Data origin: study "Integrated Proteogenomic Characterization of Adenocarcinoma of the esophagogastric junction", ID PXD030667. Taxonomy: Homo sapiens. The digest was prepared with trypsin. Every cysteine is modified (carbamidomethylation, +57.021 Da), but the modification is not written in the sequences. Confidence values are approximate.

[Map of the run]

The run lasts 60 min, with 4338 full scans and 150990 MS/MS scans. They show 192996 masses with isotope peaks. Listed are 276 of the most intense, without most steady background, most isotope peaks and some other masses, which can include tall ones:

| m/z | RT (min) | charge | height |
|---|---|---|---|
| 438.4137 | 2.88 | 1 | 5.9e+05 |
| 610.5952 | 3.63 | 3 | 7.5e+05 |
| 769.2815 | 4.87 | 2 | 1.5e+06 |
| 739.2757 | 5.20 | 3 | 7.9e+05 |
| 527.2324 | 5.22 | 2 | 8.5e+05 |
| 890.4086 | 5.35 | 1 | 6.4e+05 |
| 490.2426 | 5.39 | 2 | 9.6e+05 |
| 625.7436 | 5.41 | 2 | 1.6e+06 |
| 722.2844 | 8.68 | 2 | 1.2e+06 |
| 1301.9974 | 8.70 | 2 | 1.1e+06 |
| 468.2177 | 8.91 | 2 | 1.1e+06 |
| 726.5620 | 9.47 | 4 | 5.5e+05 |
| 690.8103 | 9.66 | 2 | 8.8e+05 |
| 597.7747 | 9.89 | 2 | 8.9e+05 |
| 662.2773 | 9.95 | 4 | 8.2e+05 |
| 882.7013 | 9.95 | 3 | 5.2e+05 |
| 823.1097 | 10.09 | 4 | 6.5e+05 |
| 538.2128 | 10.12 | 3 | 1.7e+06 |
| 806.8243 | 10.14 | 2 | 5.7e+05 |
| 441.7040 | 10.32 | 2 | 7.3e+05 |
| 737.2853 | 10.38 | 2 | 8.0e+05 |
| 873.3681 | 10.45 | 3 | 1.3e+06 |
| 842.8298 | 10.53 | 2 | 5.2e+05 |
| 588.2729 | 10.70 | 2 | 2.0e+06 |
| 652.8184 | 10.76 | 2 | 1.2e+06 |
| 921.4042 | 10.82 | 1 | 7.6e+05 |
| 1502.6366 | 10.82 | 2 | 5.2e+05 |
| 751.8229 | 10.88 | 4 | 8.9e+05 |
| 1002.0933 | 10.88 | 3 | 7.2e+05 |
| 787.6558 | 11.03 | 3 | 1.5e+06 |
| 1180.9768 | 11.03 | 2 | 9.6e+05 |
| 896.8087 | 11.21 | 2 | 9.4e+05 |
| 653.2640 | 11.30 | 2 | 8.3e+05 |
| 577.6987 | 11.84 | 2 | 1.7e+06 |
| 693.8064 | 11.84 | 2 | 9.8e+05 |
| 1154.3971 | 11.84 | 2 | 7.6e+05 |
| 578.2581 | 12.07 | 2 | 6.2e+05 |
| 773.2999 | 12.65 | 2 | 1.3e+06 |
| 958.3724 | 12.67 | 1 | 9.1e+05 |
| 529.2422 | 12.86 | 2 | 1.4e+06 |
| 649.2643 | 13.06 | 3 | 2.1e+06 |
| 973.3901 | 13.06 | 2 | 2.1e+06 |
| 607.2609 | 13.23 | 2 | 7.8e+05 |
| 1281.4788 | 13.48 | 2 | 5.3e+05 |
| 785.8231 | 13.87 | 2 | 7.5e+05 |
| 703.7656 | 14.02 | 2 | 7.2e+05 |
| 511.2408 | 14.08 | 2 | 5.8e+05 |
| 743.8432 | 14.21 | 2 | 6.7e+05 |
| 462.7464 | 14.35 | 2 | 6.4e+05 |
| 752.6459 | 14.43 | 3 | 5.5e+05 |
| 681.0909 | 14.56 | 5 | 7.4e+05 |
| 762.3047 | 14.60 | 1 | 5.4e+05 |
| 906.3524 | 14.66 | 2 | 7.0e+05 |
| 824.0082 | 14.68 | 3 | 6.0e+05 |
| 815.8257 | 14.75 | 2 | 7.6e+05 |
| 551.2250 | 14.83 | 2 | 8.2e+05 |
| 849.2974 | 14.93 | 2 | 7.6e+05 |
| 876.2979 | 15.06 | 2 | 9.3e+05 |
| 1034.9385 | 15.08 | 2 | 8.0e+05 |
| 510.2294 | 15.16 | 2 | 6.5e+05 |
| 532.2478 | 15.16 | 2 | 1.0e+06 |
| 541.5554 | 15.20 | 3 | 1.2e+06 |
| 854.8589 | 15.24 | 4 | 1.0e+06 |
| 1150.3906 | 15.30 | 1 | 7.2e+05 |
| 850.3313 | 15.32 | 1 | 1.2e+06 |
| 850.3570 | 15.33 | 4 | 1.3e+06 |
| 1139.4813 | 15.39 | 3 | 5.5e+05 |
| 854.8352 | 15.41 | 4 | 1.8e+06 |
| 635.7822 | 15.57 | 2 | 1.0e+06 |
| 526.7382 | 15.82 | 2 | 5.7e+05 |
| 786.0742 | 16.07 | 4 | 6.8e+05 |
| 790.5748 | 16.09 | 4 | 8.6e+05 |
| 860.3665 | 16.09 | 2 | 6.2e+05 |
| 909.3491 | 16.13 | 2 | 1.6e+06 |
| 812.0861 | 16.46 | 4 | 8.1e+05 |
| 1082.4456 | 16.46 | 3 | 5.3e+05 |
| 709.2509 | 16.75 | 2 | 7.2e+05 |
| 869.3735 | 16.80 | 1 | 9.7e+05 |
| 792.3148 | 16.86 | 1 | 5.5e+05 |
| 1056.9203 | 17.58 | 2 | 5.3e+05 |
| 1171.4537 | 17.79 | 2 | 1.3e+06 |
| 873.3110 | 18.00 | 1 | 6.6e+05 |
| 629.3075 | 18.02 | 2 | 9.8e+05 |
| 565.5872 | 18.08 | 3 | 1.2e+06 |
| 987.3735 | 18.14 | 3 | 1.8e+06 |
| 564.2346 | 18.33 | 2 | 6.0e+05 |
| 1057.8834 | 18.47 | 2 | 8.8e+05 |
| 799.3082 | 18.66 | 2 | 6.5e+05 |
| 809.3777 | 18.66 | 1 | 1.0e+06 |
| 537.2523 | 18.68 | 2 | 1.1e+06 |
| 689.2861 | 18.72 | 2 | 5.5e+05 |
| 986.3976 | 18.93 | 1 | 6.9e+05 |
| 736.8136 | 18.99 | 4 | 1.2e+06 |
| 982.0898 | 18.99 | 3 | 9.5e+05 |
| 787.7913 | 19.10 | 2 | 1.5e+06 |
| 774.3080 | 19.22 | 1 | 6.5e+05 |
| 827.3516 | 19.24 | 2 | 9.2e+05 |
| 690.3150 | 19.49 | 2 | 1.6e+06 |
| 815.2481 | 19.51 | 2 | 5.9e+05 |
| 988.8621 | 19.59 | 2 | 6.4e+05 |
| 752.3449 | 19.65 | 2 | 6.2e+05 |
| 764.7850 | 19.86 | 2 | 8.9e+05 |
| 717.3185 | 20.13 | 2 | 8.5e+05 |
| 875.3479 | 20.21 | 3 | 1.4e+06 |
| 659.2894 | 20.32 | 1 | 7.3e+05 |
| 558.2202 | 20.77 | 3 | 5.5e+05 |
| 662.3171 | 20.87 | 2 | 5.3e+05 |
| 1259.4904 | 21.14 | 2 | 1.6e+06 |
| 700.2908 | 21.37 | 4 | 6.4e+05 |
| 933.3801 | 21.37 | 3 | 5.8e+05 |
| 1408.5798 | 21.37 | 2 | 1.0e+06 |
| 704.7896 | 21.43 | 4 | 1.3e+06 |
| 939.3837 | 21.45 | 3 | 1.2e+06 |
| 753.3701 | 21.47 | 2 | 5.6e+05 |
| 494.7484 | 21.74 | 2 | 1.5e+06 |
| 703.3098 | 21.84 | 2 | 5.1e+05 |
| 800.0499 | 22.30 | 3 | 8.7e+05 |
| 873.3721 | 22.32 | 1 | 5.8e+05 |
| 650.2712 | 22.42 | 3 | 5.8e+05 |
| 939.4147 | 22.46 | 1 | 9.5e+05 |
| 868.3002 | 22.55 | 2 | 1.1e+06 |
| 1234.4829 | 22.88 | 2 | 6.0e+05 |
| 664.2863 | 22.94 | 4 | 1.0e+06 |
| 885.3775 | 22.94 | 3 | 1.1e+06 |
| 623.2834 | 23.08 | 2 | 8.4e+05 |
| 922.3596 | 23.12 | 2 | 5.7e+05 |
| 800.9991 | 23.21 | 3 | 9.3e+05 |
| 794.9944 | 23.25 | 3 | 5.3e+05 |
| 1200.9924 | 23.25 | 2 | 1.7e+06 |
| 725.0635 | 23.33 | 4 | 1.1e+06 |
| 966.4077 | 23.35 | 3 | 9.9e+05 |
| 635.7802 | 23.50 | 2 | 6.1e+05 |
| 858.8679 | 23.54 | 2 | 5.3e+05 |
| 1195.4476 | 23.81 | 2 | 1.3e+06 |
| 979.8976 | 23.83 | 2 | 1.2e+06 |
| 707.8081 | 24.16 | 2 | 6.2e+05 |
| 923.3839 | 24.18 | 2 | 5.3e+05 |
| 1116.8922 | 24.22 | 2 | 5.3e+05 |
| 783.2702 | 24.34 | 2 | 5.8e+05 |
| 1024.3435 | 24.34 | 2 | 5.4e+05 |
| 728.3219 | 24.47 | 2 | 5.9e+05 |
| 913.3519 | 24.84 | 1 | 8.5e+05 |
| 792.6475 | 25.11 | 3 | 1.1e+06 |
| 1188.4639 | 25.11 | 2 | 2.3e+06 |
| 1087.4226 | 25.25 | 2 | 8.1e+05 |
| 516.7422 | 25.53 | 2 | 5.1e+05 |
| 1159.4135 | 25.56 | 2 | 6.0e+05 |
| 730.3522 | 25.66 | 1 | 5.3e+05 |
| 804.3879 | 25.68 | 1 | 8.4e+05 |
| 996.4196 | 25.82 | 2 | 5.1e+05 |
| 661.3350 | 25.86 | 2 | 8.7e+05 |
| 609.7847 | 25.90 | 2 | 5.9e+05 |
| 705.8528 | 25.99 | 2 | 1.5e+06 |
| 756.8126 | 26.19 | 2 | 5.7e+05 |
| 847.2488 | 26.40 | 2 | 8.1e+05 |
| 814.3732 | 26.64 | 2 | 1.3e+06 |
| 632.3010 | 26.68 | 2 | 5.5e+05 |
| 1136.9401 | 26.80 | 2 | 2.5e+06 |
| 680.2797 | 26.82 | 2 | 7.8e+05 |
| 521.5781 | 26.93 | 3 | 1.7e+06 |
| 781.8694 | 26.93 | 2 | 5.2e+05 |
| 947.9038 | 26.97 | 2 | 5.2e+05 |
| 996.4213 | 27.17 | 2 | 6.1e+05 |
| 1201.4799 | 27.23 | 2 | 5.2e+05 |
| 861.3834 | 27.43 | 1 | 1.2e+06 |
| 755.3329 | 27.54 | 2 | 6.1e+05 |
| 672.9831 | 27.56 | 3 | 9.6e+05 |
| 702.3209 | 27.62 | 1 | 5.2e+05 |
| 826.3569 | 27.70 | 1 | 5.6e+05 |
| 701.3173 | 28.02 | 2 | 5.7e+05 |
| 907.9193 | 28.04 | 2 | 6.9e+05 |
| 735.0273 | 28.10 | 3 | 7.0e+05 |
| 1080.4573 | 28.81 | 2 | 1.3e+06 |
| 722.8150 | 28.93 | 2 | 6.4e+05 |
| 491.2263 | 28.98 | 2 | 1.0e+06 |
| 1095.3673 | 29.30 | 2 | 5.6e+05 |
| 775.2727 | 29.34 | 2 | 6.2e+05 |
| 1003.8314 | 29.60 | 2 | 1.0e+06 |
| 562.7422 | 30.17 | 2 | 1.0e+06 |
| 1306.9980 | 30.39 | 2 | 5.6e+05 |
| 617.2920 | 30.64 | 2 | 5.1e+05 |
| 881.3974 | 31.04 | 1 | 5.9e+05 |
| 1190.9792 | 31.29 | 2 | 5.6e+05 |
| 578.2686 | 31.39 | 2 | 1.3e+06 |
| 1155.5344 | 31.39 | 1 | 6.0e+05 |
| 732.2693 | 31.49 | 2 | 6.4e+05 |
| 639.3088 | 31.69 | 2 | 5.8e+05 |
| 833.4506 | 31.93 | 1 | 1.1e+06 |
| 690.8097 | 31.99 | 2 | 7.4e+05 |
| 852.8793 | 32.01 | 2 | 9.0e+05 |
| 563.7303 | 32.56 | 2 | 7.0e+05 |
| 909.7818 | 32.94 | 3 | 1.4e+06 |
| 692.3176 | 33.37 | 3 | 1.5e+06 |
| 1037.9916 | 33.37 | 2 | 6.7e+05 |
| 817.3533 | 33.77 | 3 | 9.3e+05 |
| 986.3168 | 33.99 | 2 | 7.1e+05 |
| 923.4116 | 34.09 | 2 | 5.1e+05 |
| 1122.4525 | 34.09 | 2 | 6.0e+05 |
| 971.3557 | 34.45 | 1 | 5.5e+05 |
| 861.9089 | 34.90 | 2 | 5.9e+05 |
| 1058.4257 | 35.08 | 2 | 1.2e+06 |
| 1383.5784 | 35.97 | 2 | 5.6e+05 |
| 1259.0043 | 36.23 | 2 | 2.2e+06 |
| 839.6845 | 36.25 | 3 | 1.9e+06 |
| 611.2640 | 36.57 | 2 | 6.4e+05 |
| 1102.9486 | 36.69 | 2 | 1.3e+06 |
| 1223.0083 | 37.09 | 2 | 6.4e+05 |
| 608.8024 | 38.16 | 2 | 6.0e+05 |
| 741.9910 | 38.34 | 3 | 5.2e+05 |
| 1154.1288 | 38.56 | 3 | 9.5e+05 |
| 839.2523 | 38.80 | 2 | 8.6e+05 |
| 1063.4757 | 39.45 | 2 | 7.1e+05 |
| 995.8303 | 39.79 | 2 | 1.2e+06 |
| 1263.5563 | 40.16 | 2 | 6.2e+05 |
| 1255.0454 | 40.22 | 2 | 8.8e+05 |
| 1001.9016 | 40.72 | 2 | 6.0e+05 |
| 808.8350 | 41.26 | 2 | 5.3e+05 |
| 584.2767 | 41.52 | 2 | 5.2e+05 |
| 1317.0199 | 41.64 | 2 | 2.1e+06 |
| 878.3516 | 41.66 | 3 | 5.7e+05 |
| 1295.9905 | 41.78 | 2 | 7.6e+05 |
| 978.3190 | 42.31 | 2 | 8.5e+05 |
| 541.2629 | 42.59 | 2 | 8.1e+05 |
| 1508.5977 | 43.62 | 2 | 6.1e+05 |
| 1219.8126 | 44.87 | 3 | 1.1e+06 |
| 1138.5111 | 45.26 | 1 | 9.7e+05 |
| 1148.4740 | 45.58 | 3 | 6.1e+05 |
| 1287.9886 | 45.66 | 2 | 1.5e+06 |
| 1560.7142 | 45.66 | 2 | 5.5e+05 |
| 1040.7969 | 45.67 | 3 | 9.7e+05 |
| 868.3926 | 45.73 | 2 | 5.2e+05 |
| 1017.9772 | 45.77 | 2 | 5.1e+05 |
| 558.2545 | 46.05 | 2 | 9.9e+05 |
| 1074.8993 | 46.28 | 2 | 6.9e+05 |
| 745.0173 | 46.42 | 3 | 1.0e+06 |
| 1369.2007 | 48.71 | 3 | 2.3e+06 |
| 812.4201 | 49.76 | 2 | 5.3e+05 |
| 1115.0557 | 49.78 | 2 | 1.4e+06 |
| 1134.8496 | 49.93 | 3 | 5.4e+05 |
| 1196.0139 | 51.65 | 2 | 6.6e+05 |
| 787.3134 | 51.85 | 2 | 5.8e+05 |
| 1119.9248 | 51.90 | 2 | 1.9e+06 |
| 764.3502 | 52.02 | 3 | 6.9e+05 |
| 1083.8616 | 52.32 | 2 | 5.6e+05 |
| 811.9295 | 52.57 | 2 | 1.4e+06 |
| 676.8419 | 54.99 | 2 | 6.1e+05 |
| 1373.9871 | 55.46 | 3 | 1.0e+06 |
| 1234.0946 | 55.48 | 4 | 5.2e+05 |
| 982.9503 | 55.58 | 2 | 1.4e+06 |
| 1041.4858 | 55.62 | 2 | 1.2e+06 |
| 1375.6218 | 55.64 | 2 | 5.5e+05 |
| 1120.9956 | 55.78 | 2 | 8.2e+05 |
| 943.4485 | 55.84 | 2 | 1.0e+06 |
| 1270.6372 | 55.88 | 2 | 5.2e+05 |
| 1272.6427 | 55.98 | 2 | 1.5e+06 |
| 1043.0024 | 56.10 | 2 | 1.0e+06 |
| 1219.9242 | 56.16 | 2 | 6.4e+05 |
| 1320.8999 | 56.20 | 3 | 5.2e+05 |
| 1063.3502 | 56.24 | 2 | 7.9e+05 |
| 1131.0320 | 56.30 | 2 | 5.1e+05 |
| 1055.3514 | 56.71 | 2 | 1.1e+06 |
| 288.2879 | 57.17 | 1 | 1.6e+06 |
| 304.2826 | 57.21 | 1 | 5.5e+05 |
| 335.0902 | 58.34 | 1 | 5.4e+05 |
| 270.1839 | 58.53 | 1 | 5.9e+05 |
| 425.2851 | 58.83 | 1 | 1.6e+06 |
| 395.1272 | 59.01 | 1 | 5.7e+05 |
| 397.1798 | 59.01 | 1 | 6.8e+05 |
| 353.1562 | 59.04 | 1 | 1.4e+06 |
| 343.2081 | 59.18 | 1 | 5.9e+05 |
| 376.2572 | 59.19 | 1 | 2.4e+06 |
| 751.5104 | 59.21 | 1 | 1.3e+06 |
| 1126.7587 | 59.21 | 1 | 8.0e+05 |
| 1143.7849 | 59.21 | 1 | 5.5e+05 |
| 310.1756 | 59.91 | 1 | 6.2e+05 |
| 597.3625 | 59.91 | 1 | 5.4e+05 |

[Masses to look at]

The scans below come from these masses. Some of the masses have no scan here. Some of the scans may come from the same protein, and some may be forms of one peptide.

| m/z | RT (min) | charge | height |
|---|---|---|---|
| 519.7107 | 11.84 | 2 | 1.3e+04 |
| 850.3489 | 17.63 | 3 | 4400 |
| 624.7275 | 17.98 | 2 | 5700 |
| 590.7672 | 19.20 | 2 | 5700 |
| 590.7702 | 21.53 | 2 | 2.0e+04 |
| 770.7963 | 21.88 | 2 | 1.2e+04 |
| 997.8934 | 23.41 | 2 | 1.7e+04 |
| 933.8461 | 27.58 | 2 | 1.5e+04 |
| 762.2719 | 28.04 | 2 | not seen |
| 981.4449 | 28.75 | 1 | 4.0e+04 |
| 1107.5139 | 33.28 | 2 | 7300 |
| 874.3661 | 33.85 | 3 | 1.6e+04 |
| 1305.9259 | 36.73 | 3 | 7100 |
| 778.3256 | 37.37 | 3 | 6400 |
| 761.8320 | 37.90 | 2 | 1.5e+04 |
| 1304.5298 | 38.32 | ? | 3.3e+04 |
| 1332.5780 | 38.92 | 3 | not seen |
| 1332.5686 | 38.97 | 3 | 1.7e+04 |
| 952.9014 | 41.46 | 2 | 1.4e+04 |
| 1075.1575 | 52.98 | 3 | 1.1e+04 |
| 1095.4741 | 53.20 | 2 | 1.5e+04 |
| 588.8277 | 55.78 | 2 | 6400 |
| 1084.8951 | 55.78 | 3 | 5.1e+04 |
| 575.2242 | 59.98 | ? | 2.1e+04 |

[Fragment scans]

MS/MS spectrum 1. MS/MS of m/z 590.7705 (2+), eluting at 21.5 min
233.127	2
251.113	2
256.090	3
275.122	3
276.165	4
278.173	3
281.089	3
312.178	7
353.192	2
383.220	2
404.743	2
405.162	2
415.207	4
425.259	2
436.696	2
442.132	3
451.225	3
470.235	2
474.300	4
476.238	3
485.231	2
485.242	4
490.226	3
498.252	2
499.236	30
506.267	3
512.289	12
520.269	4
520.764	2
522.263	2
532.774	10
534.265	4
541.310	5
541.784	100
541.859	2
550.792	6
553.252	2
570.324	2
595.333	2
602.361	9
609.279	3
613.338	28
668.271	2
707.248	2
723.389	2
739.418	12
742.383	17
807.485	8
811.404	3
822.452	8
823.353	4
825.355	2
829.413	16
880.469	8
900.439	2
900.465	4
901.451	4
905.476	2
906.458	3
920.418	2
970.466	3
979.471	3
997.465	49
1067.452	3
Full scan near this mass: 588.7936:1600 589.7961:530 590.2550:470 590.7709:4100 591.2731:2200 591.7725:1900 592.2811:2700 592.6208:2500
What each peak is: 281.089 b2; 312.178 y2; 405.162 int. SETS; 415.207 y7 2+; 425.259 y3; 485.242 y9-H3PO4 2+; 512.289 y4; 541.784 p-H3PO4 2+; 595.333 y5-H2O; 613.338 y5; 742.383 y6; 811.404 y7-H2O; 829.413 y7; 900.465 y8; 1067.452 y9
Possible sequences: {"LS[Phospho]ASETSLHR": 0.99}

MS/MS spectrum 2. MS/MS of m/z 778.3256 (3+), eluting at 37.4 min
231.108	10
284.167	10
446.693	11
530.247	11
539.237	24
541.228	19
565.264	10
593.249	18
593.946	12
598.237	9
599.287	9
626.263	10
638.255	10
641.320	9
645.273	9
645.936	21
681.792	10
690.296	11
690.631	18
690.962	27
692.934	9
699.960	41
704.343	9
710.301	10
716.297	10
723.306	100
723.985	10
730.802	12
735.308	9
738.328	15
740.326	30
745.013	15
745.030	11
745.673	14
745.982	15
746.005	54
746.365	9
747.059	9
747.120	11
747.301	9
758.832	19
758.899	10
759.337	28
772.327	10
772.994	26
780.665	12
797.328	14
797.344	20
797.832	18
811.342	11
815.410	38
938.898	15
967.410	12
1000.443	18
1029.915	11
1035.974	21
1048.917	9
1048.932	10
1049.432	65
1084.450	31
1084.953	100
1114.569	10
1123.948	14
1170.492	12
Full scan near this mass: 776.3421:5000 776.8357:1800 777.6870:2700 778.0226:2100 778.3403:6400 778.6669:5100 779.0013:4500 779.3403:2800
What each peak is: 539.237 b9 2+; 740.326 y7; 745.673 p-H3PO4 3+; 772.327 p-H2O 3+; 797.344 b13 2+; 938.898 b16 2+; 967.410 b17 2+; 1048.932 b18 2+; 1084.450 b19 2+
Possible sequences: {"RLSTEHS[Phospho]SVSEYHPADGYAF": 0.15, "RLSTEHSS[Phospho]VSEYHPADGYAF": 0.15, "RLSTEHSSVSEY[Phospho]HPADGYAF": 0.10, "RLS[Phospho]TEHSSVSEYHPADGYAF": 0.05}
Localization is not certain.

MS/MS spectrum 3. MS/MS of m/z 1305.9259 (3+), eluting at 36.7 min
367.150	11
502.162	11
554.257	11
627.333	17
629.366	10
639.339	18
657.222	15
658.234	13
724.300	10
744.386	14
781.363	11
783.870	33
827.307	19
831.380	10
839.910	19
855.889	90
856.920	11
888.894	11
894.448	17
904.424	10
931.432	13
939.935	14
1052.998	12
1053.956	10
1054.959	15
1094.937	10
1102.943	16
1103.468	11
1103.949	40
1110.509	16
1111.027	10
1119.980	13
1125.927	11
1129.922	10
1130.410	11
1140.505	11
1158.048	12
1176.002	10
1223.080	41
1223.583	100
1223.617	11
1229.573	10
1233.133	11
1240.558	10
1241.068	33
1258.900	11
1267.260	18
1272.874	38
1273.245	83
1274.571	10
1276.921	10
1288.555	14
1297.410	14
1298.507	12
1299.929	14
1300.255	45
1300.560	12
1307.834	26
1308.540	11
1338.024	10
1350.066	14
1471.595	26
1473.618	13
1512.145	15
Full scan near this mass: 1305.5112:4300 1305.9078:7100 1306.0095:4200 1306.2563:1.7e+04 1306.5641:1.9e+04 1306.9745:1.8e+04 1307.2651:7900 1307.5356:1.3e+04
What each peak is: 639.339 b7-H2O; 744.386 b8; 781.363 y8; 831.380 y16-NH3 2+; 839.910 y16 2+; 894.448 y9; 904.424 y17 2+; 931.432 y18-NH3 2+; 939.935 y18 2+; 1052.998 y20 2+; 1054.959 b20 2+; 1110.509 y21 2+; 1176.002 b22 2+; 1223.080 y23 2+; 1223.583 y23 2+ M+1; 1273.245 p-H3PO4 3+; 1299.929 p-H2O 3+; 1300.255 p-NH3 3+; 1471.595 b14
Possible sequences: {"SGSALLQSQS[Phospho]STEDPKDEPAELKPDSEDLSSQSSASK": 0.30, "SGSALLQSQSS[Phospho]TEDPKDEPAELKPDSEDLSSQSSASK": 0.25, "S[Phospho]GSALLQSQSSTEDPKDEPAELKPDSEDLSSQSSASK": 0.15, "SGSALLQSQSST[Phospho]EDPKDEPAELKPDSEDLSSQSSASK": 0.10}
Localization is not certain.

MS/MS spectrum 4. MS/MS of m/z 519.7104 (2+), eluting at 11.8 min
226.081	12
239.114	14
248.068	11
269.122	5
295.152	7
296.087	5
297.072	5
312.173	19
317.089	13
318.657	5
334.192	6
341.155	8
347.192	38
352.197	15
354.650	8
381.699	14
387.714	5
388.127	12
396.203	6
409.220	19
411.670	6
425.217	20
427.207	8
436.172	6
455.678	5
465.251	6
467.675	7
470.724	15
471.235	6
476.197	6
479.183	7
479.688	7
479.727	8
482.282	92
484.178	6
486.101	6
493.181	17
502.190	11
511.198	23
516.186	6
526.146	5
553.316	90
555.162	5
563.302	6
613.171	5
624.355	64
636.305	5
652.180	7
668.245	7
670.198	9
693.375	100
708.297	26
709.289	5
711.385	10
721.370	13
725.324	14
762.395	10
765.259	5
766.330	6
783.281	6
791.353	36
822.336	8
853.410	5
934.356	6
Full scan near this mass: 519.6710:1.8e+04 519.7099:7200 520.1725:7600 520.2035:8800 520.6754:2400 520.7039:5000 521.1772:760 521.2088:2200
What each peak is: 248.068 b2; 295.152 y2-NH3; 312.173 y2; 317.089 b3-H3PO4; 347.192 y7-H3PO4 2+; 388.127 b4-H3PO4; 427.207 y8-H3PO4 2+; 465.251 y4-NH3; 467.675 y8-NH3 2+; 470.724 p-H3PO4 2+; 476.197 y8 2+; 482.282 y4; 486.101 b4; 511.198 p-NH3 2+; 516.186 b6-H3PO4; 553.316 y5; 624.355 y6; 693.375 y7-H3PO4; 766.330 b8-H3PO4; 791.353 y7; 853.410 y8-H3PO4; 934.356 y8-NH3
Possible sequences: {"SCS[Phospho]AAGLHR": 0.99}

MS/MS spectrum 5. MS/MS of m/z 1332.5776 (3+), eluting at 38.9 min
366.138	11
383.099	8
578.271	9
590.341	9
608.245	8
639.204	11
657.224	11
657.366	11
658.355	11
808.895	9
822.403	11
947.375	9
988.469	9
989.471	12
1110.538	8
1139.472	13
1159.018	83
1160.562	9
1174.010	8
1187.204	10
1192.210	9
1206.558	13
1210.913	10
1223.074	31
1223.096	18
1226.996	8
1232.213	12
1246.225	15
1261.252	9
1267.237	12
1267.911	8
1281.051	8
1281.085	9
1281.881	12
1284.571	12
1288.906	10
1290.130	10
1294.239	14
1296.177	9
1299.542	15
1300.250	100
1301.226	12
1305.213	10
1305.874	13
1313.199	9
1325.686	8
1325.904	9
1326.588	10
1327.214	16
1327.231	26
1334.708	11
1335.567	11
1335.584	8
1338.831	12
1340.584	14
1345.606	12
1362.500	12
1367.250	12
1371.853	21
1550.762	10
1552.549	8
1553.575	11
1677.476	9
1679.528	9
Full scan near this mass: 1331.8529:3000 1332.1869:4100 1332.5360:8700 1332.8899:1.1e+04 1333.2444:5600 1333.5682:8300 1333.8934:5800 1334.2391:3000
What each peak is: 383.099 b4; 988.469 y19 2+; 1223.096 y23 2+; 1326.588 p-H2O 3+; 1340.584 y13
Possible sequences: {"S[Phospho]GSALLQS[Phospho]QSSTEDPKDEPAELKPDSEDLSSQSSASK": 0.10, "S[Phospho]GSALLQSQS[Phospho]STEDPKDEPAELKPDSEDLSSQSSASK": 0.10, "S[Phospho]GSALLQSQSS[Phospho]TEDPKDEPAELKPDSEDLSSQSSASK": 0.05}
Localization is not certain.

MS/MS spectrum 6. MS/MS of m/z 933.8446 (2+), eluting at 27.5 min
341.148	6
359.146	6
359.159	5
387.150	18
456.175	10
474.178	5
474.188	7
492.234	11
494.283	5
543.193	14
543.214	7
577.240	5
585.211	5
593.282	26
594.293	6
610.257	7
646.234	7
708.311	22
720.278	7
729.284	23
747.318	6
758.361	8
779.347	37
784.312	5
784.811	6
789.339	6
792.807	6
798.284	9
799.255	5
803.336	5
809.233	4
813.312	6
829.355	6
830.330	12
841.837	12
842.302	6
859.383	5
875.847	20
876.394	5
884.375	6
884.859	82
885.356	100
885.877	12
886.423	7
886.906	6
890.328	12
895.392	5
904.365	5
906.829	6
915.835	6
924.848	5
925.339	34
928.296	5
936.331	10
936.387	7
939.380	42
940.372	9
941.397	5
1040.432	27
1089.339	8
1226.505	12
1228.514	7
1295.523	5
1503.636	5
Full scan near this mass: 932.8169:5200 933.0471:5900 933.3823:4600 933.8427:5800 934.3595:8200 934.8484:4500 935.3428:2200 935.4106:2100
What each peak is: 341.148 b4-H2O; 359.159 b4; 387.150 int. PSSD; 456.175 b5-H2O; 474.188 b5; 492.234 y4; 543.214 b6-H3PO4; 593.282 y5; 708.311 y6; 729.284 b7-H3PO4; 779.347 y7; 792.807 y14-H3PO4 2+; 798.284 y13 2+; 830.330 b8-H3PO4; 884.859 p-H3PO4 2+; 885.356 p-H3PO4 2+ M+1; 890.328 y15 2+; 924.848 p-H2O 2+; 925.339 p-NH3 2+; 928.296 b8; 939.380 y8; 1040.432 y9; 1226.505 y10; 1295.523 y11-H3PO4
Possible sequences: {"SPSSDS[Phospho]WTCADTSTER": 0.95}

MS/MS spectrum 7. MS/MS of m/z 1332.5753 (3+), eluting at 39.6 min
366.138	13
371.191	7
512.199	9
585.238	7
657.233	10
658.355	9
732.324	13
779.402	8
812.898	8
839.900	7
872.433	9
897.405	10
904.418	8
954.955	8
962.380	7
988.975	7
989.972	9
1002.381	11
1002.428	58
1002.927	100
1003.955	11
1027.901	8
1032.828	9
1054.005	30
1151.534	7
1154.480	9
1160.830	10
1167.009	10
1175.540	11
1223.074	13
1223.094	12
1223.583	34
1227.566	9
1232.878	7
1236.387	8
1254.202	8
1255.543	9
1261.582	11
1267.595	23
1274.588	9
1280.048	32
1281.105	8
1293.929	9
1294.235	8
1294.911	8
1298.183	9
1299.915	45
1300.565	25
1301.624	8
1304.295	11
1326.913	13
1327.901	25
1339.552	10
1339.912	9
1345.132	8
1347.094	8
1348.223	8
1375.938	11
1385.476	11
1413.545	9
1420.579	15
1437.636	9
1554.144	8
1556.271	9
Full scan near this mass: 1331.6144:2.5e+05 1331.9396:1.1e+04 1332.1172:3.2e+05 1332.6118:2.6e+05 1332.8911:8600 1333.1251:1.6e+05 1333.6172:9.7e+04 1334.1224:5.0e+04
What each peak is: 839.900 y16 2+; 904.418 y17 2+; 1002.381 b18-NH3 2+; 1167.009 b22-H3PO4 2+; 1223.094 y23 2+; 1280.048 b23 2+; 1299.915 p-H3PO4 3+; 1326.913 p-NH3 3+; 1345.132 y25 2+; 1420.579 y14-NH3; 1437.636 y14
Possible sequences: {"S[Phospho]GSALLQS[Phospho]QSSTEDPKDEPAELKPDSEDLSSQSSASK": 0.15, "S[Phospho]GSALLQSQS[Phospho]STEDPKDEPAELKPDSEDLSSQSSASK": 0.10, "S[Phospho]GSALLQSQSS[Phospho]TEDPKDEPAELKPDSEDLSSQSSASK": 0.05, "S[Phospho]GS[Phospho]ALLQSQSSTEDPKDEPAELKPDSEDLSSQSSASK": 0.05}
Localization is not certain.

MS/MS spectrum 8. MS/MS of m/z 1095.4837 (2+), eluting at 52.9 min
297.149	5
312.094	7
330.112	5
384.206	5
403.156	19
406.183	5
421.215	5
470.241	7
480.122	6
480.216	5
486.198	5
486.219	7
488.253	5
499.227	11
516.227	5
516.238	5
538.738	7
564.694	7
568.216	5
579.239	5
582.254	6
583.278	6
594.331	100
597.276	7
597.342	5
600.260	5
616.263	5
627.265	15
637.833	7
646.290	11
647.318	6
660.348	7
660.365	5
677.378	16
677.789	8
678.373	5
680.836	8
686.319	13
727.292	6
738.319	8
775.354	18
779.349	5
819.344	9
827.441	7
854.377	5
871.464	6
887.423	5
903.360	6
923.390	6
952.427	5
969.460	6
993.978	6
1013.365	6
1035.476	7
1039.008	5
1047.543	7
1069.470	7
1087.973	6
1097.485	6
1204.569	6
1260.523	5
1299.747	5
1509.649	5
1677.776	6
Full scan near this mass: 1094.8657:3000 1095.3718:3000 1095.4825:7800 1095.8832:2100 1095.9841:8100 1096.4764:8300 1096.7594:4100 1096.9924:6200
What each peak is: 403.156 b3; 516.238 b4; 594.331 y5; 597.276 int. PAQNW; 627.265 b5-H2O; 677.378 y6-H3PO4; 677.789 y11-NH3 2+; 680.836 y12-H3PO4 2+; 686.319 y11 2+; 775.354 y6; 819.344 b7; 1097.485 b10-H2O
Possible sequences: {"EWSLESSPAQNWT[Phospho]PPQPR": 0.90}

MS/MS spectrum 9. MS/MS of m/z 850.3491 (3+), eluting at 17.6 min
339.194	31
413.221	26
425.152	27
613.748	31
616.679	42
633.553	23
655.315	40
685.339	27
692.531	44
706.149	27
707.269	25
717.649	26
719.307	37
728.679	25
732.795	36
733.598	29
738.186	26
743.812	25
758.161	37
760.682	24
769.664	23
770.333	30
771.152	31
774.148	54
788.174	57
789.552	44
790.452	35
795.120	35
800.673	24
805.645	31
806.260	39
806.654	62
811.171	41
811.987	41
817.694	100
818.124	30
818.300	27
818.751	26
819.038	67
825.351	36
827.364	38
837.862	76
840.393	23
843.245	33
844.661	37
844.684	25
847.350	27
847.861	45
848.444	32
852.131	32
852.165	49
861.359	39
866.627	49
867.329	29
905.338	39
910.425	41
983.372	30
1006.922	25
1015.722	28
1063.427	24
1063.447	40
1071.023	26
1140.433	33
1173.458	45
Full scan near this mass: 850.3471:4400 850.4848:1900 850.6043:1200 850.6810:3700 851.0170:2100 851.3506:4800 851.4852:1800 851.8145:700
What each peak is: 425.152 b3; 770.333 y8; 817.694 p-H3PO4 3+; 840.393 b9-H3PO4; 1140.433 b11; 1173.458 b23 2+
Possible sequences: {"RTS[Phospho]PANSSGDSAIASCHDGGSSYGK": 0.55, "RTSPANS[Phospho]SGDSAIASCHDGGSSYGK": 0.20, "RTSPANSS[Phospho]GDSAIASCHDGGSSYGK": 0.10, "RT[Phospho]SPANSSGDSAIASCHDGGSSYGK": 0.05}
Localization is not certain.

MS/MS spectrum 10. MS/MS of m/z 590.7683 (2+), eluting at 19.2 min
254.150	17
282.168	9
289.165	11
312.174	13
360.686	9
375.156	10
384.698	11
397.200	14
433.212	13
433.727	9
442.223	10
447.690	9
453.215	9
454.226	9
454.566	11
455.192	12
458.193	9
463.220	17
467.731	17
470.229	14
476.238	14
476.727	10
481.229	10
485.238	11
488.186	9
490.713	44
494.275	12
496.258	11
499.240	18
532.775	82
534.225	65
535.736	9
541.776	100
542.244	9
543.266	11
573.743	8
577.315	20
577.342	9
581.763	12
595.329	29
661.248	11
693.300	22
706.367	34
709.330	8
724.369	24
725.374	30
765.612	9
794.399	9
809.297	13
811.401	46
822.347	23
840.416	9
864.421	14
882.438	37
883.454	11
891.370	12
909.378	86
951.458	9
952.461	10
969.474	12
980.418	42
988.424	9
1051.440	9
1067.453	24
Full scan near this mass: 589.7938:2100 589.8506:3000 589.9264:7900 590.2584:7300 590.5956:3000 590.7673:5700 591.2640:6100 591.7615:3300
What each peak is: 254.150 b3-H2O; 312.174 y2; 455.192 y7 2+; 470.229 b5-H2O; 485.238 y9-H3PO4 2+; 490.713 y8 2+; 494.275 y4-H3PO4; 534.225 y9 2+; 541.776 p-H3PO4 2+; 581.763 p-H2O 2+; 595.329 y5-H3PO4; 693.300 y5; 724.369 y6-H3PO4; 811.401 y7-H3PO4; 822.347 y6; 882.438 y8-H3PO4; 891.370 y7-H2O; 909.378 y7; 969.474 y9-H3PO4; 980.418 y8; 988.424 b9-H2O; 1067.453 y9
Possible sequences: {"LSASETS[Phospho]LHR": 0.95}

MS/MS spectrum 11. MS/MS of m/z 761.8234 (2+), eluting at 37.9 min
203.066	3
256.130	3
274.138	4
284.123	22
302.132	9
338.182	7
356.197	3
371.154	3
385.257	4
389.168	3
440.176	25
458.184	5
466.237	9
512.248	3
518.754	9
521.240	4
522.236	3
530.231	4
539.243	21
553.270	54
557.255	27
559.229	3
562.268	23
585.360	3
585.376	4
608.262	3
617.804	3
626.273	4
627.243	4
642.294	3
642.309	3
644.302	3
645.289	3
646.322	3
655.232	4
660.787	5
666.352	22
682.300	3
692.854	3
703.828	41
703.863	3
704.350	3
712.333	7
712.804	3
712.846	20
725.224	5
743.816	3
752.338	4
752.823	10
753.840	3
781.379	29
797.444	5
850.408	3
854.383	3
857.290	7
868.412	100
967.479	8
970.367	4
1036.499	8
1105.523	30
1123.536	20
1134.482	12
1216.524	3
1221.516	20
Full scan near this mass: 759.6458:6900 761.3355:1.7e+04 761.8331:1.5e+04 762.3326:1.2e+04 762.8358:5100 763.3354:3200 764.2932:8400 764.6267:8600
What each peak is: 203.066 b2; 274.138 a3; 284.123 b3-H2O; 302.132 b3; 338.182 y2; 371.154 b4-H2O; 389.168 b4; 458.184 b5-H3PO4; 466.237 y3; 518.754 y9-H3PO4 2+; 553.270 y4; 557.255 b6-H3PO4; 559.229 y9-NH3 2+; 562.268 y10-H3PO4 2+; 655.232 b6; 660.787 y11 2+; 666.352 y5; 712.846 p-H3PO4 2+; 752.823 p-H2O 2+; 781.379 y6; 850.408 y7-H2O; 857.290 b8; 868.412 y7; 967.479 y8; 970.367 b9; 1036.499 y9-H3PO4; 1123.536 y10-H3PO4; 1134.482 y9; 1221.516 y10
Possible sequences: {"DSVSS[Phospho]VSDISQYR": 0.99}

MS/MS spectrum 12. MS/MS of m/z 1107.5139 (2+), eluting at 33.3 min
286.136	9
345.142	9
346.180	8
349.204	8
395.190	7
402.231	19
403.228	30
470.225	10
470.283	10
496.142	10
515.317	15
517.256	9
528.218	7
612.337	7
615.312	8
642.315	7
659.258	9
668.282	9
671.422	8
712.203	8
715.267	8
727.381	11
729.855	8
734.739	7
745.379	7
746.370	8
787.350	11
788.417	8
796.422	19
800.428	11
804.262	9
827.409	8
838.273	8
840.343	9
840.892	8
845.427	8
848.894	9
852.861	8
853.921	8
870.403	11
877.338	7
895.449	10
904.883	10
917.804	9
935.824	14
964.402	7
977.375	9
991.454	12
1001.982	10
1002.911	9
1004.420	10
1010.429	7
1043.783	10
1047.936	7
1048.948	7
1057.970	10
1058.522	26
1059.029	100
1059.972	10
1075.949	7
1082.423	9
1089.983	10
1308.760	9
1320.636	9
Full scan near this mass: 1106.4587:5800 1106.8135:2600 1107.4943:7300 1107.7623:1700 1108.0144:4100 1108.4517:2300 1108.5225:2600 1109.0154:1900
What each peak is: 402.231 y4; 515.317 y5; 788.417 y8; 796.422 b7-H3PO4; 827.409 y9-H2O; 845.427 y9; 848.894 y16-H2O 2+; 991.454 b8; 1001.982 y19-H3PO4 2+; 1058.522 p-H3PO4 2+; 1320.636 y13
Possible sequences: {"IKEEQVS[Phospho]PSQYGGSELPSAK": 0.90}

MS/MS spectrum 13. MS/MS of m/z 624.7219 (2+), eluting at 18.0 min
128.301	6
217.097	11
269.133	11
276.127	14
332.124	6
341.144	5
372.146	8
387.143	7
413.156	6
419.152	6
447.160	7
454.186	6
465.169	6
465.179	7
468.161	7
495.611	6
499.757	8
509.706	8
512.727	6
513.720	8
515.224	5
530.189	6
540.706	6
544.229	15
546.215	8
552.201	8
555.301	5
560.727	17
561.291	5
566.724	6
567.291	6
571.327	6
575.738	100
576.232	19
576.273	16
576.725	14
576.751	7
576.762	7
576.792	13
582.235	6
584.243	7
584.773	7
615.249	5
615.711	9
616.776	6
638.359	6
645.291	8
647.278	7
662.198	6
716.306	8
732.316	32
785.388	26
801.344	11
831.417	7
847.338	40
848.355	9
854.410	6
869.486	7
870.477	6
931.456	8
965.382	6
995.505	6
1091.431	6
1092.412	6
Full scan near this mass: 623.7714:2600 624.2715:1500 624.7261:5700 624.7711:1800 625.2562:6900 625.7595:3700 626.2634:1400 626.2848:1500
What each peak is: 372.146 y3; 419.152 b4-H3PO4; 544.229 y5; 575.738 p-H3PO4 2+; 615.711 p-H2O 2+; 645.291 y6; 732.316 y7; 847.338 y8
Possible sequences: {"S[Phospho]SFDSTTAESH": 0.80, "SS[Phospho]FDSTTAESH": 0.20}
Localization is not certain.

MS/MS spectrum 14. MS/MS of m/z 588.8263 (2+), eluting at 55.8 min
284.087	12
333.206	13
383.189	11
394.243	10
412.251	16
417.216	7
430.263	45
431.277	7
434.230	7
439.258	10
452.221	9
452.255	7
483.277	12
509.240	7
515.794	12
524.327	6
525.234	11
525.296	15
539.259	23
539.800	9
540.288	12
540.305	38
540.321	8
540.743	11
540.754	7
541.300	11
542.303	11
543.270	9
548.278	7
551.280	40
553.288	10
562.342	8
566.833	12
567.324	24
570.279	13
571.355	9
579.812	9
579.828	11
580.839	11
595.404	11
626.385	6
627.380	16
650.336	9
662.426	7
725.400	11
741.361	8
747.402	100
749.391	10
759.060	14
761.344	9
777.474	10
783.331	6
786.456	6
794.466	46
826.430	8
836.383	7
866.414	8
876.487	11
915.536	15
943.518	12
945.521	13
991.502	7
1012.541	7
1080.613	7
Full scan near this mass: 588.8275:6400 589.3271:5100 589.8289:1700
What each peak is: 333.206 y3; 383.189 b4; 412.251 y4-H2O; 430.263 y4; 439.258 y9-H2O 2+; 540.305 y11 2+; 551.280 b6; 579.828 p-H2O 2+; 626.385 y6; 747.402 b8; 794.466 y8; 826.430 b9-H2O; 943.518 b10; 1012.541 b11-H2O
Possible sequences: {"PPSTPAPVPVSK": 0.45}

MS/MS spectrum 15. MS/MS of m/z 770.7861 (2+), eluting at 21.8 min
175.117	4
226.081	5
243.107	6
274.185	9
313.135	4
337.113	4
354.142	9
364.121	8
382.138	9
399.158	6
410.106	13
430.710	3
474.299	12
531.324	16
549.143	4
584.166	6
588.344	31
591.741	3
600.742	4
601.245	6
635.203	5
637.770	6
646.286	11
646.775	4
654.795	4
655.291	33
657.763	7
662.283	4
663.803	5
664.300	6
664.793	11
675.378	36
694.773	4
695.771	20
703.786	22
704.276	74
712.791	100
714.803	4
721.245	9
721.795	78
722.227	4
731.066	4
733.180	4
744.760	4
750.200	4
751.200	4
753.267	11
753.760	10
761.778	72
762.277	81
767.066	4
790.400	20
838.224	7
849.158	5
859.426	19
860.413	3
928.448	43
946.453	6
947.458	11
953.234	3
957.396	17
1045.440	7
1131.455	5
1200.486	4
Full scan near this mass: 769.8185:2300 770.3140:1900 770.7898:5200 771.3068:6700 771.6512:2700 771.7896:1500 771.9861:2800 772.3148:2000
What each peak is: 175.117 y1; 226.081 b2-NH3; 243.107 b2; 274.185 y2; 399.158 b4-H3PO4; 410.106 b3; 474.299 y4; 531.324 y5; 584.166 b5; 588.344 y6; 600.742 y12-H3PO4 2+; 601.245 y12-H3PO4 2+ M+1; 657.763 y13-H3PO4 2+; 675.378 y7; 721.795 p-H3PO4 2+; 761.778 p-H2O 2+; 762.277 p-NH3 2+; 790.400 y8; 849.158 b7-NH3; 859.426 y9-H3PO4; 946.453 y10-H3PO4; 953.234 b8; 957.396 y9; 1131.455 y11; 1200.486 y12-H3PO4
Possible sequences: {"QNS[Phospho]SSS[Phospho]DSGGSIVR": 0.98}

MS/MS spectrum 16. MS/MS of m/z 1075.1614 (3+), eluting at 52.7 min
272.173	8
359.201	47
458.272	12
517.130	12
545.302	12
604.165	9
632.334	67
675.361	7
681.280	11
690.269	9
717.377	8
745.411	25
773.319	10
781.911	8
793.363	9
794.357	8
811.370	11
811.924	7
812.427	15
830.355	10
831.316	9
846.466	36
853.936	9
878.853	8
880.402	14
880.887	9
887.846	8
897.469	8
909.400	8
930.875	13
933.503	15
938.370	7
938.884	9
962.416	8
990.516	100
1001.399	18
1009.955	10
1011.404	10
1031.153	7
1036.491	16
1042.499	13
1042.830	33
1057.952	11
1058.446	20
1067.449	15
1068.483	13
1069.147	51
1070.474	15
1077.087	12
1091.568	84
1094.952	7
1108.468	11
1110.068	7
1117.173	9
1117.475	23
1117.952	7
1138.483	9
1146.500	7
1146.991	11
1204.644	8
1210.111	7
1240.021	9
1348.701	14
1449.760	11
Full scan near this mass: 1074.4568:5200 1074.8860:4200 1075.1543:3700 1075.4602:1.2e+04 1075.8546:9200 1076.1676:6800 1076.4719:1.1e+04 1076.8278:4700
What each peak is: 272.173 y2; 359.201 y3; 458.272 y4; 517.130 b4; 545.302 y5; 604.165 b5; 632.334 y6; 745.411 y7; 781.911 y16 2+; 831.316 b16 2+; 846.466 y8; 853.936 y18 2+; 878.853 b17-H2O 2+; 887.846 b17 2+; 897.469 y19 2+; 933.503 y9; 938.370 b18 2+; 990.516 y10; 1001.399 b20-H2O 2+; 1042.499 p-H3PO4 3+; 1042.830 p-H3PO4 3+ M+1; 1057.952 b21-H2O 2+; 1058.446 b21-H2O 2+ M+1; 1068.483 b22-H3PO4 2+; 1069.147 p-H2O 3+; 1091.568 y11; 1108.468 b22-H2O 2+; 1117.475 b22 2+; 1204.644 y12; 1240.021 b25 2+; 1348.701 y14; 1449.760 y15
Possible sequences: {"SS[Phospho]FDSTTAESHSLSGSLTGSLTGSTLSSVSPR": 0.50, "S[Phospho]SFDSTTAESHSLSGSLTGSLTGSTLSSVSPR": 0.35, "SSFDS[Phospho]TTAESHSLSGSLTGSLTGSTLSSVSPR": 0.10}
Localization is not certain.

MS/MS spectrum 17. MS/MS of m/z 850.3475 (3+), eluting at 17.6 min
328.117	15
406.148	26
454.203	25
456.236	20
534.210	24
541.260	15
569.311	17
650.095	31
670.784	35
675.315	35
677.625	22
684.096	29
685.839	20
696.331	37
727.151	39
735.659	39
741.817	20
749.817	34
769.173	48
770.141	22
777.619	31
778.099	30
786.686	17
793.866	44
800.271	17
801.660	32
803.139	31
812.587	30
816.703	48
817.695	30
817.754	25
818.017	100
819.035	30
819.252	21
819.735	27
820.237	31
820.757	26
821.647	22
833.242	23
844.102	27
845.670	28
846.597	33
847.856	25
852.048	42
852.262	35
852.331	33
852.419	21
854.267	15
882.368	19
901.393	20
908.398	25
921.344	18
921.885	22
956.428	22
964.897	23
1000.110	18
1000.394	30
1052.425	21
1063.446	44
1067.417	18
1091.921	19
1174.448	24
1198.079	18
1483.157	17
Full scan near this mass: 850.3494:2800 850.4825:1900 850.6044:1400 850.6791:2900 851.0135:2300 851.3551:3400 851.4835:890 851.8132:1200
What each peak is: 454.203 y9 2+; 534.210 y10 2+; 541.260 y5; 696.331 b7-H3PO4; 741.817 b15 2+; 817.695 p-H3PO4 3+; 921.344 b9-NH3; 921.885 y19 2+; 1067.417 y10; 1091.921 b22 2+
Possible sequences: {"RTS[Phospho]PANSSGDSAIASCHDGGSSYGK": 0.65, "RTSPANS[Phospho]SGDSAIASCHDGGSSYGK": 0.10, "RT[Phospho]SPANSSGDSAIASCHDGGSSYGK": 0.05}
Localization is not certain.

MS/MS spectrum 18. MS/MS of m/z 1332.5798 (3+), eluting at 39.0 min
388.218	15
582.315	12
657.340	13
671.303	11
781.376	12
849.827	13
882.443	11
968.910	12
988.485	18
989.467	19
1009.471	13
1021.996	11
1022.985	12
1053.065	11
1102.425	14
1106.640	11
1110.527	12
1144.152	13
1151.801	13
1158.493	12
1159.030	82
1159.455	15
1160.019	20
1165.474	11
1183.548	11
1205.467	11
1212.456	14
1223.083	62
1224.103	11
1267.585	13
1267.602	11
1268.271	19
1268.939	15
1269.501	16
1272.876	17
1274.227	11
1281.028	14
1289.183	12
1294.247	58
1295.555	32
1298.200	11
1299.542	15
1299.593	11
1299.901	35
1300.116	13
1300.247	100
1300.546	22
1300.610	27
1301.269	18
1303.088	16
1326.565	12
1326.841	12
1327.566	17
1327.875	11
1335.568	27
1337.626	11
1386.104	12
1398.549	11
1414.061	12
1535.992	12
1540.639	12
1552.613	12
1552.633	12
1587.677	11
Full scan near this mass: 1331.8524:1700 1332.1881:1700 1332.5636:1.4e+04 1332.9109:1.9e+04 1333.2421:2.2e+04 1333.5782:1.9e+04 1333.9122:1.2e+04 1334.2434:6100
What each peak is: 781.376 y8; 988.485 y19 2+; 1009.471 y10; 1110.527 y21 2+; 1159.455 b21 2+; 1223.083 y23 2+; 1299.901 p-H3PO4 3+; 1300.247 p-H3PO4 3+ M+1; 1326.565 p-H2O 3+; 1386.104 b25 2+
Possible sequences: {"S[Phospho]GSALLQS[Phospho]QSSTEDPKDEPAELKPDSEDLSSQSSASK": 0.10, "S[Phospho]GSALLQSQS[Phospho]STEDPKDEPAELKPDSEDLSSQSSASK": 0.05, "S[Phospho]GSALLQSQSS[Phospho]TEDPKDEPAELKPDSEDLSSQSSASK": 0.05, "S[Phospho]GS[Phospho]ALLQSQSSTEDPKDEPAELKPDSEDLSSQSSASK": 0.05}
Localization is not certain.

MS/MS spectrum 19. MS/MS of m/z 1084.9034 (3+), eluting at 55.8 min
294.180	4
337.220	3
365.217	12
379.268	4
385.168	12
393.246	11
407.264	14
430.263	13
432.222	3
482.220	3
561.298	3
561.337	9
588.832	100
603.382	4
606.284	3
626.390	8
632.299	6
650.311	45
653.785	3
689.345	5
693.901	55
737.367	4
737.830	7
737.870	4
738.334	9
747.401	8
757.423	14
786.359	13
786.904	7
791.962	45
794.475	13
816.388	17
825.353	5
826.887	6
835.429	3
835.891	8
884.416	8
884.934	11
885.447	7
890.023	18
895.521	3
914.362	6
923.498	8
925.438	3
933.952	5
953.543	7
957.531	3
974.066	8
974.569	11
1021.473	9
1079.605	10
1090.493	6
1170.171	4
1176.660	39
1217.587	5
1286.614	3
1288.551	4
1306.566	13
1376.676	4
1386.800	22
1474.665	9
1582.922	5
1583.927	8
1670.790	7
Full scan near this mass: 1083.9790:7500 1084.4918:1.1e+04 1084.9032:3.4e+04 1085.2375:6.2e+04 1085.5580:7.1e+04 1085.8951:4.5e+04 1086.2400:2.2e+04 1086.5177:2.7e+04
What each peak is: 294.180 int. PVP; 365.217 int. PAPV; 385.168 b4; 393.246 int. PVPV; 407.264 int. PVPL; 430.263 y4; 482.220 b5; 561.298 int. PPPTPA; 561.337 int. PAPVPV; 588.832 y12 2+; 603.382 int. PVPVPL; 626.390 y6; 632.299 b7-H2O; 650.311 b7; 693.901 y14 2+; 791.962 y16 2+; 794.475 y8; 816.388 b9-H3PO4; 890.023 y18 2+; 895.521 y9; 914.362 b9; 974.066 y20 2+; 974.569 y20 2+ M+1; 1079.605 y11; 1170.171 y24 2+; 1176.660 y12; 1288.551 b13-H2O; 1306.566 b13; 1376.676 b15-H3PO4; 1386.800 y14; 1474.665 b15; 1582.922 y16; 1583.927 y16 M+1; 1670.790 b17
Possible sequences: {"PADTPPAPS[Phospho]PPPTPAPVPVPLPPSTPAPVPVSK": 0.90}

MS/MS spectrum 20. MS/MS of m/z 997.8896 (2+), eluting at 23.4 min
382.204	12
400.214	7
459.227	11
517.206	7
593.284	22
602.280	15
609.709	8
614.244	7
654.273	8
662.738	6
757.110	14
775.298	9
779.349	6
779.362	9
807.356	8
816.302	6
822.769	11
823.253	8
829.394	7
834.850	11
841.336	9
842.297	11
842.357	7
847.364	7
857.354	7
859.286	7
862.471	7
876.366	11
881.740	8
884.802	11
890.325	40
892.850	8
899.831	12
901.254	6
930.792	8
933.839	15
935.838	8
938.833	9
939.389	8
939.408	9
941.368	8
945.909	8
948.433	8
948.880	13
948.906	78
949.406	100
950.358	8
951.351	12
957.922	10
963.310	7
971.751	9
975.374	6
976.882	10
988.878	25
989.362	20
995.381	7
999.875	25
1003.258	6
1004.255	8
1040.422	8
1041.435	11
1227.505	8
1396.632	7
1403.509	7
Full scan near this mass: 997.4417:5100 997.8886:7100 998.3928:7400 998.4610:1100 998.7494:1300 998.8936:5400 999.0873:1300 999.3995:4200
Against scan 6, the neutral mass is about 128.09 Da heavier. Shared peaks include that scan's y5, y7, y8, y9 and y15 2+. Moved by the same mass: that scan's b5 to 602.280 (b6 here).
What each peak is: 382.204 b4-H2O; 400.214 b4; 593.284 y5; 602.280 b6; 779.349 y7; 841.336 y15-H3PO4 2+; 890.325 y15 2+; 933.839 y16 2+; 939.389 y8; 948.906 p-H3PO4 2+; 949.406 p-H3PO4 2+ M+1; 988.878 p-H2O 2+; 989.362 p-NH3 2+; 1040.422 y9
Possible sequences: {"KSPSSDS[Phospho]WTCADTSTER": 0.85, "KSPSS[Phospho]DSWTCADTSTER": 0.10}
Localization is not certain.

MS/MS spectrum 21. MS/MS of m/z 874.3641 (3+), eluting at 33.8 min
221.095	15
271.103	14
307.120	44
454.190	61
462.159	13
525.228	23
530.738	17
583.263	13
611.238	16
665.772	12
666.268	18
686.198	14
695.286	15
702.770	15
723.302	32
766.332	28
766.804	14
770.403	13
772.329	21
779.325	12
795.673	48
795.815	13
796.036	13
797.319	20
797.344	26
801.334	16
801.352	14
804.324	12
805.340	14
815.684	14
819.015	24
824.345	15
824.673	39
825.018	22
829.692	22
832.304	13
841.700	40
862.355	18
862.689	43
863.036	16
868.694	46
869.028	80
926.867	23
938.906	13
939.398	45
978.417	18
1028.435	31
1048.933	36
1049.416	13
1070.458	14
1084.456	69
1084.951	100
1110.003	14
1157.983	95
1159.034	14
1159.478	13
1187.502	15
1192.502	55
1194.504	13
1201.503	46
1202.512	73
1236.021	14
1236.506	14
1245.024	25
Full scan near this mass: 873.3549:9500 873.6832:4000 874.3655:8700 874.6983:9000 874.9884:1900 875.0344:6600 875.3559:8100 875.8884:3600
What each peak is: 307.120 y3; 454.190 y4; 525.228 y5; 797.344 b13 2+; 841.700 p-H3PO4 3+; 868.694 p-NH3 3+; 869.028 p-NH3 3+ M+1; 938.906 b16 2+; 1028.435 y10; 1048.933 b18 2+; 1084.456 b19 2+; 1084.951 b19 2+ M+1; 1157.983 b20 2+; 1192.502 b21-H2O 2+; 1201.503 b21 2+; 1236.021 b22-H2O 2+; 1236.506 b22-NH3 2+; 1245.024 b22 2+
Possible sequences: {"RLSTEHSSVSEY[Phospho]HPADGYAFSSN": 0.60, "RLS[Phospho]TEHSSVSEYHPADGYAFSSN": 0.05}
Localization is not certain.

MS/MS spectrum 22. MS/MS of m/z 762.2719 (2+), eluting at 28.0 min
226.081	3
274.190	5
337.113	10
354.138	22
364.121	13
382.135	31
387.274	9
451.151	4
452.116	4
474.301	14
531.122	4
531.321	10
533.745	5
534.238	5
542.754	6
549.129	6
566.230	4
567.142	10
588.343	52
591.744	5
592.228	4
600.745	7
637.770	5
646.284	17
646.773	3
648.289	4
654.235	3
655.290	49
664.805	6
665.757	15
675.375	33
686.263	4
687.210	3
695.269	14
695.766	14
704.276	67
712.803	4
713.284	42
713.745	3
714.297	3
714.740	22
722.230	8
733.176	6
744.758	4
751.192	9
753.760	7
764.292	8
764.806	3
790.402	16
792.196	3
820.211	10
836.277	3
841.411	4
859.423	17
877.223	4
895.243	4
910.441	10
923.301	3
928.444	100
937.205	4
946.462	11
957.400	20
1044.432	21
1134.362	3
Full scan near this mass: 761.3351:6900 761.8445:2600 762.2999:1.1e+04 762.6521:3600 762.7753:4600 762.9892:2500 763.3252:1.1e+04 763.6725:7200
Against scan 15, the neutral mass is about 17.03 Da lighter. Shared peaks include that scan's y2, y4, y5, y6, y7, y8 and y9. Shifted by that mass: scan 15's b2 to 226.081, b5 to 567.142.
What each peak is: 226.081 b2; 274.190 y2; 382.135 b4-H3PO4; 474.301 y4; 531.321 y5; 549.129 b5-H2O; 566.230 y11 2+; 567.142 b5; 588.343 y6; 600.745 y12-H3PO4 2+; 675.375 y7; 713.284 p-H3PO4 2+; 751.192 b7-H3PO4; 753.760 p-NH3 2+; 790.402 y8; 859.423 y9-H3PO4; 895.243 b9-H3PO4; 946.462 y10-H3PO4; 957.400 y9; 1044.432 y10
Possible sequences: {"[Gln->pyro-Glu]-QNS[Phospho]SSS[Phospho]DSGGSIVR": 0.65, "[Gln->pyro-Glu]-QNSS[Phospho]SS[Phospho]DSGGSIVR": 0.30}
Localization is not certain.

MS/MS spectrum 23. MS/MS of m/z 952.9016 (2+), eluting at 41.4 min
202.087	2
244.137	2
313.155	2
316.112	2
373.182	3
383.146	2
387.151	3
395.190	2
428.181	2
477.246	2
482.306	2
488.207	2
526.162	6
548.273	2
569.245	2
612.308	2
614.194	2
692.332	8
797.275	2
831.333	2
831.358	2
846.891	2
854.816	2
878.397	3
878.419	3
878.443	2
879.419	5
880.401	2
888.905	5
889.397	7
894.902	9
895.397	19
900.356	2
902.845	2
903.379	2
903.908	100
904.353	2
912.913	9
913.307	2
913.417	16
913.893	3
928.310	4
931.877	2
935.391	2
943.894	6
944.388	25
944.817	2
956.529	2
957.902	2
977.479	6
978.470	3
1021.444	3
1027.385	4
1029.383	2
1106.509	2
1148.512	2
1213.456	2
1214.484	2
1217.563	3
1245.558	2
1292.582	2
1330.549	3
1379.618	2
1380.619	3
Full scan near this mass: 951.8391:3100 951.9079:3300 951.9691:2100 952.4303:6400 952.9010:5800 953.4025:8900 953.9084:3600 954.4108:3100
What each peak is: 244.137 b2; 313.155 b3-H3PO4; 373.182 y3-NH3; 383.146 a3; 428.181 b4-H3PO4; 477.246 y4; 526.162 b4; 548.273 y5; 692.332 y7; 831.333 y14 2+; 878.419 y8; 903.908 p-H3PO4 2+; 928.310 b7; 943.894 p-H2O 2+; 944.388 p-NH3 2+; 977.479 y9; 1027.385 b8; 1106.509 y10; 1213.456 b9; 1292.582 y11; 1330.549 b12-H3PO4; 1379.618 y12; 1380.619 y12 M+1
Possible sequences: {"RSS[Phospho]DSWEVWGSASTNR": 0.85, "RS[Phospho]SDSWEVWGSASTNR": 0.15}
Localization is not certain.

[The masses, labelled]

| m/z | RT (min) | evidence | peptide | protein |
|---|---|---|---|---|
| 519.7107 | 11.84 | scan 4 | SCS[Phospho]AAGLHR | PRKAA2 |
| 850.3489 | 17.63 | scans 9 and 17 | RTS[Phospho]PANSSGDSAIASCHDGGSSYGK (uncertain) | ZBTB46, if the peptide is right |
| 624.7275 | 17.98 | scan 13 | S[Phospho]SFDSTTAESH (site uncertain) | PRKAA2 |
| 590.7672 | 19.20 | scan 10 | LSASETS[Phospho]LHR | EEA1 |
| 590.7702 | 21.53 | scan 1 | LS[Phospho]ASETSLHR | EEA1 |
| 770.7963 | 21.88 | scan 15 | QNS[Phospho]SSS[Phospho]DSGGSIVR | EPS8 |
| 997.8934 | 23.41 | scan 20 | KSPSSDS[Phospho]WTCADTSTER (site uncertain) | ARFGAP1 |
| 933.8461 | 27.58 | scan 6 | SPSSDS[Phospho]WTCADTSTER | ARFGAP1 |
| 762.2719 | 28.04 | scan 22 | [Gln->pyro-Glu]-QNS[Phospho]SSS[Phospho]DSGGSIVR (site uncertain) | EPS8 |
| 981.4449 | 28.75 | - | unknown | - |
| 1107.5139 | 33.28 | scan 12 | IKEEQVS[Phospho]PSQYGGSELPSAK | ZBTB46 |
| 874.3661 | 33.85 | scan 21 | RLSTEHSSVSEY[Phospho]HPADGYAFSSN (uncertain) | EPS8, if the peptide is right |
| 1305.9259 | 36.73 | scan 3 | SGSALLQSQS[Phospho]STEDPKDEPAELKPDSEDLSSQSSASK (site uncertain) | RNF20 |
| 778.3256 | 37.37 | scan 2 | RLSTEHS[Phospho]SVSEYHPADGYAF (only a guess) | EPS8, if the peptide is right |
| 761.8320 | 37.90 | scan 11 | DSVSS[Phospho]VSDISQYR | EPS8 |
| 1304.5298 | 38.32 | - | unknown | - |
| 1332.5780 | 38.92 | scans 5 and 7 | S[Phospho]GSALLQS[Phospho]QSSTEDPKDEPAELKPDSEDLSSQSSASK (only a guess) | RNF20, if the peptide is right |
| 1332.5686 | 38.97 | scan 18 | S[Phospho]GSALLQS[Phospho]QSSTEDPKDEPAELKPDSEDLSSQSSASK (only a guess) | RNF20, if the peptide is right |
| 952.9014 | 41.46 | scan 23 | RSS[Phospho]DSWEVWGSASTNR (site uncertain) | ARFGAP1 |
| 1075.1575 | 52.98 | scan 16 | SS[Phospho]FDSTTAESHSLSGSLTGSLTGSTLSSVSPR (site uncertain) | PRKAA2 |
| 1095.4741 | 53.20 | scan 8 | EWSLESSPAQNWT[Phospho]PPQPR | ARFGAP1 |
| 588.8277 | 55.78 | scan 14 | PPSTPAPVPVSK (only a guess) | EPS8, if the peptide is right |
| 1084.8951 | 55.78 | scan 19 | PADTPPAPS[Phospho]PPPTPAPVPVPLPPSTPAPVPVSK | EPS8 |
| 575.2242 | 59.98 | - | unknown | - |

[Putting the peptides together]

- Scans 4, 13 and 16: 3 peptides of 5'-AMP-activated protein kinase catalytic subunit alpha-2 (PRKAA2, P54646). These scans cover residues 489-497 and 500-531 of its 552 residues.
- Scans 6, 8, 20 and 23: 4 peptides of ADP-ribosylation factor GTPase-activating protein 1 (ARFGAP1, Q8N6T3). These scans cover residues 123-140 and 342-374 of its 406 residues.
- Scans 9 and 12: 2 peptides of Zinc finger and BTB domain-containing protein 46 (ZBTB46, Q86UZ6). These scans cover residues 174-198 and 228-247 of its 589 residues. Scan 17 may belong here too.
- Scans 11, 15, 19 and 22: 3 peptides of Epidermal growth factor receptor kinase substrate 8 (EPS8, Q12929). These scans cover residues 54-66, 617-649 and 657-670 of its 822 residues. Scans 2, 14 and 21 may belong here too.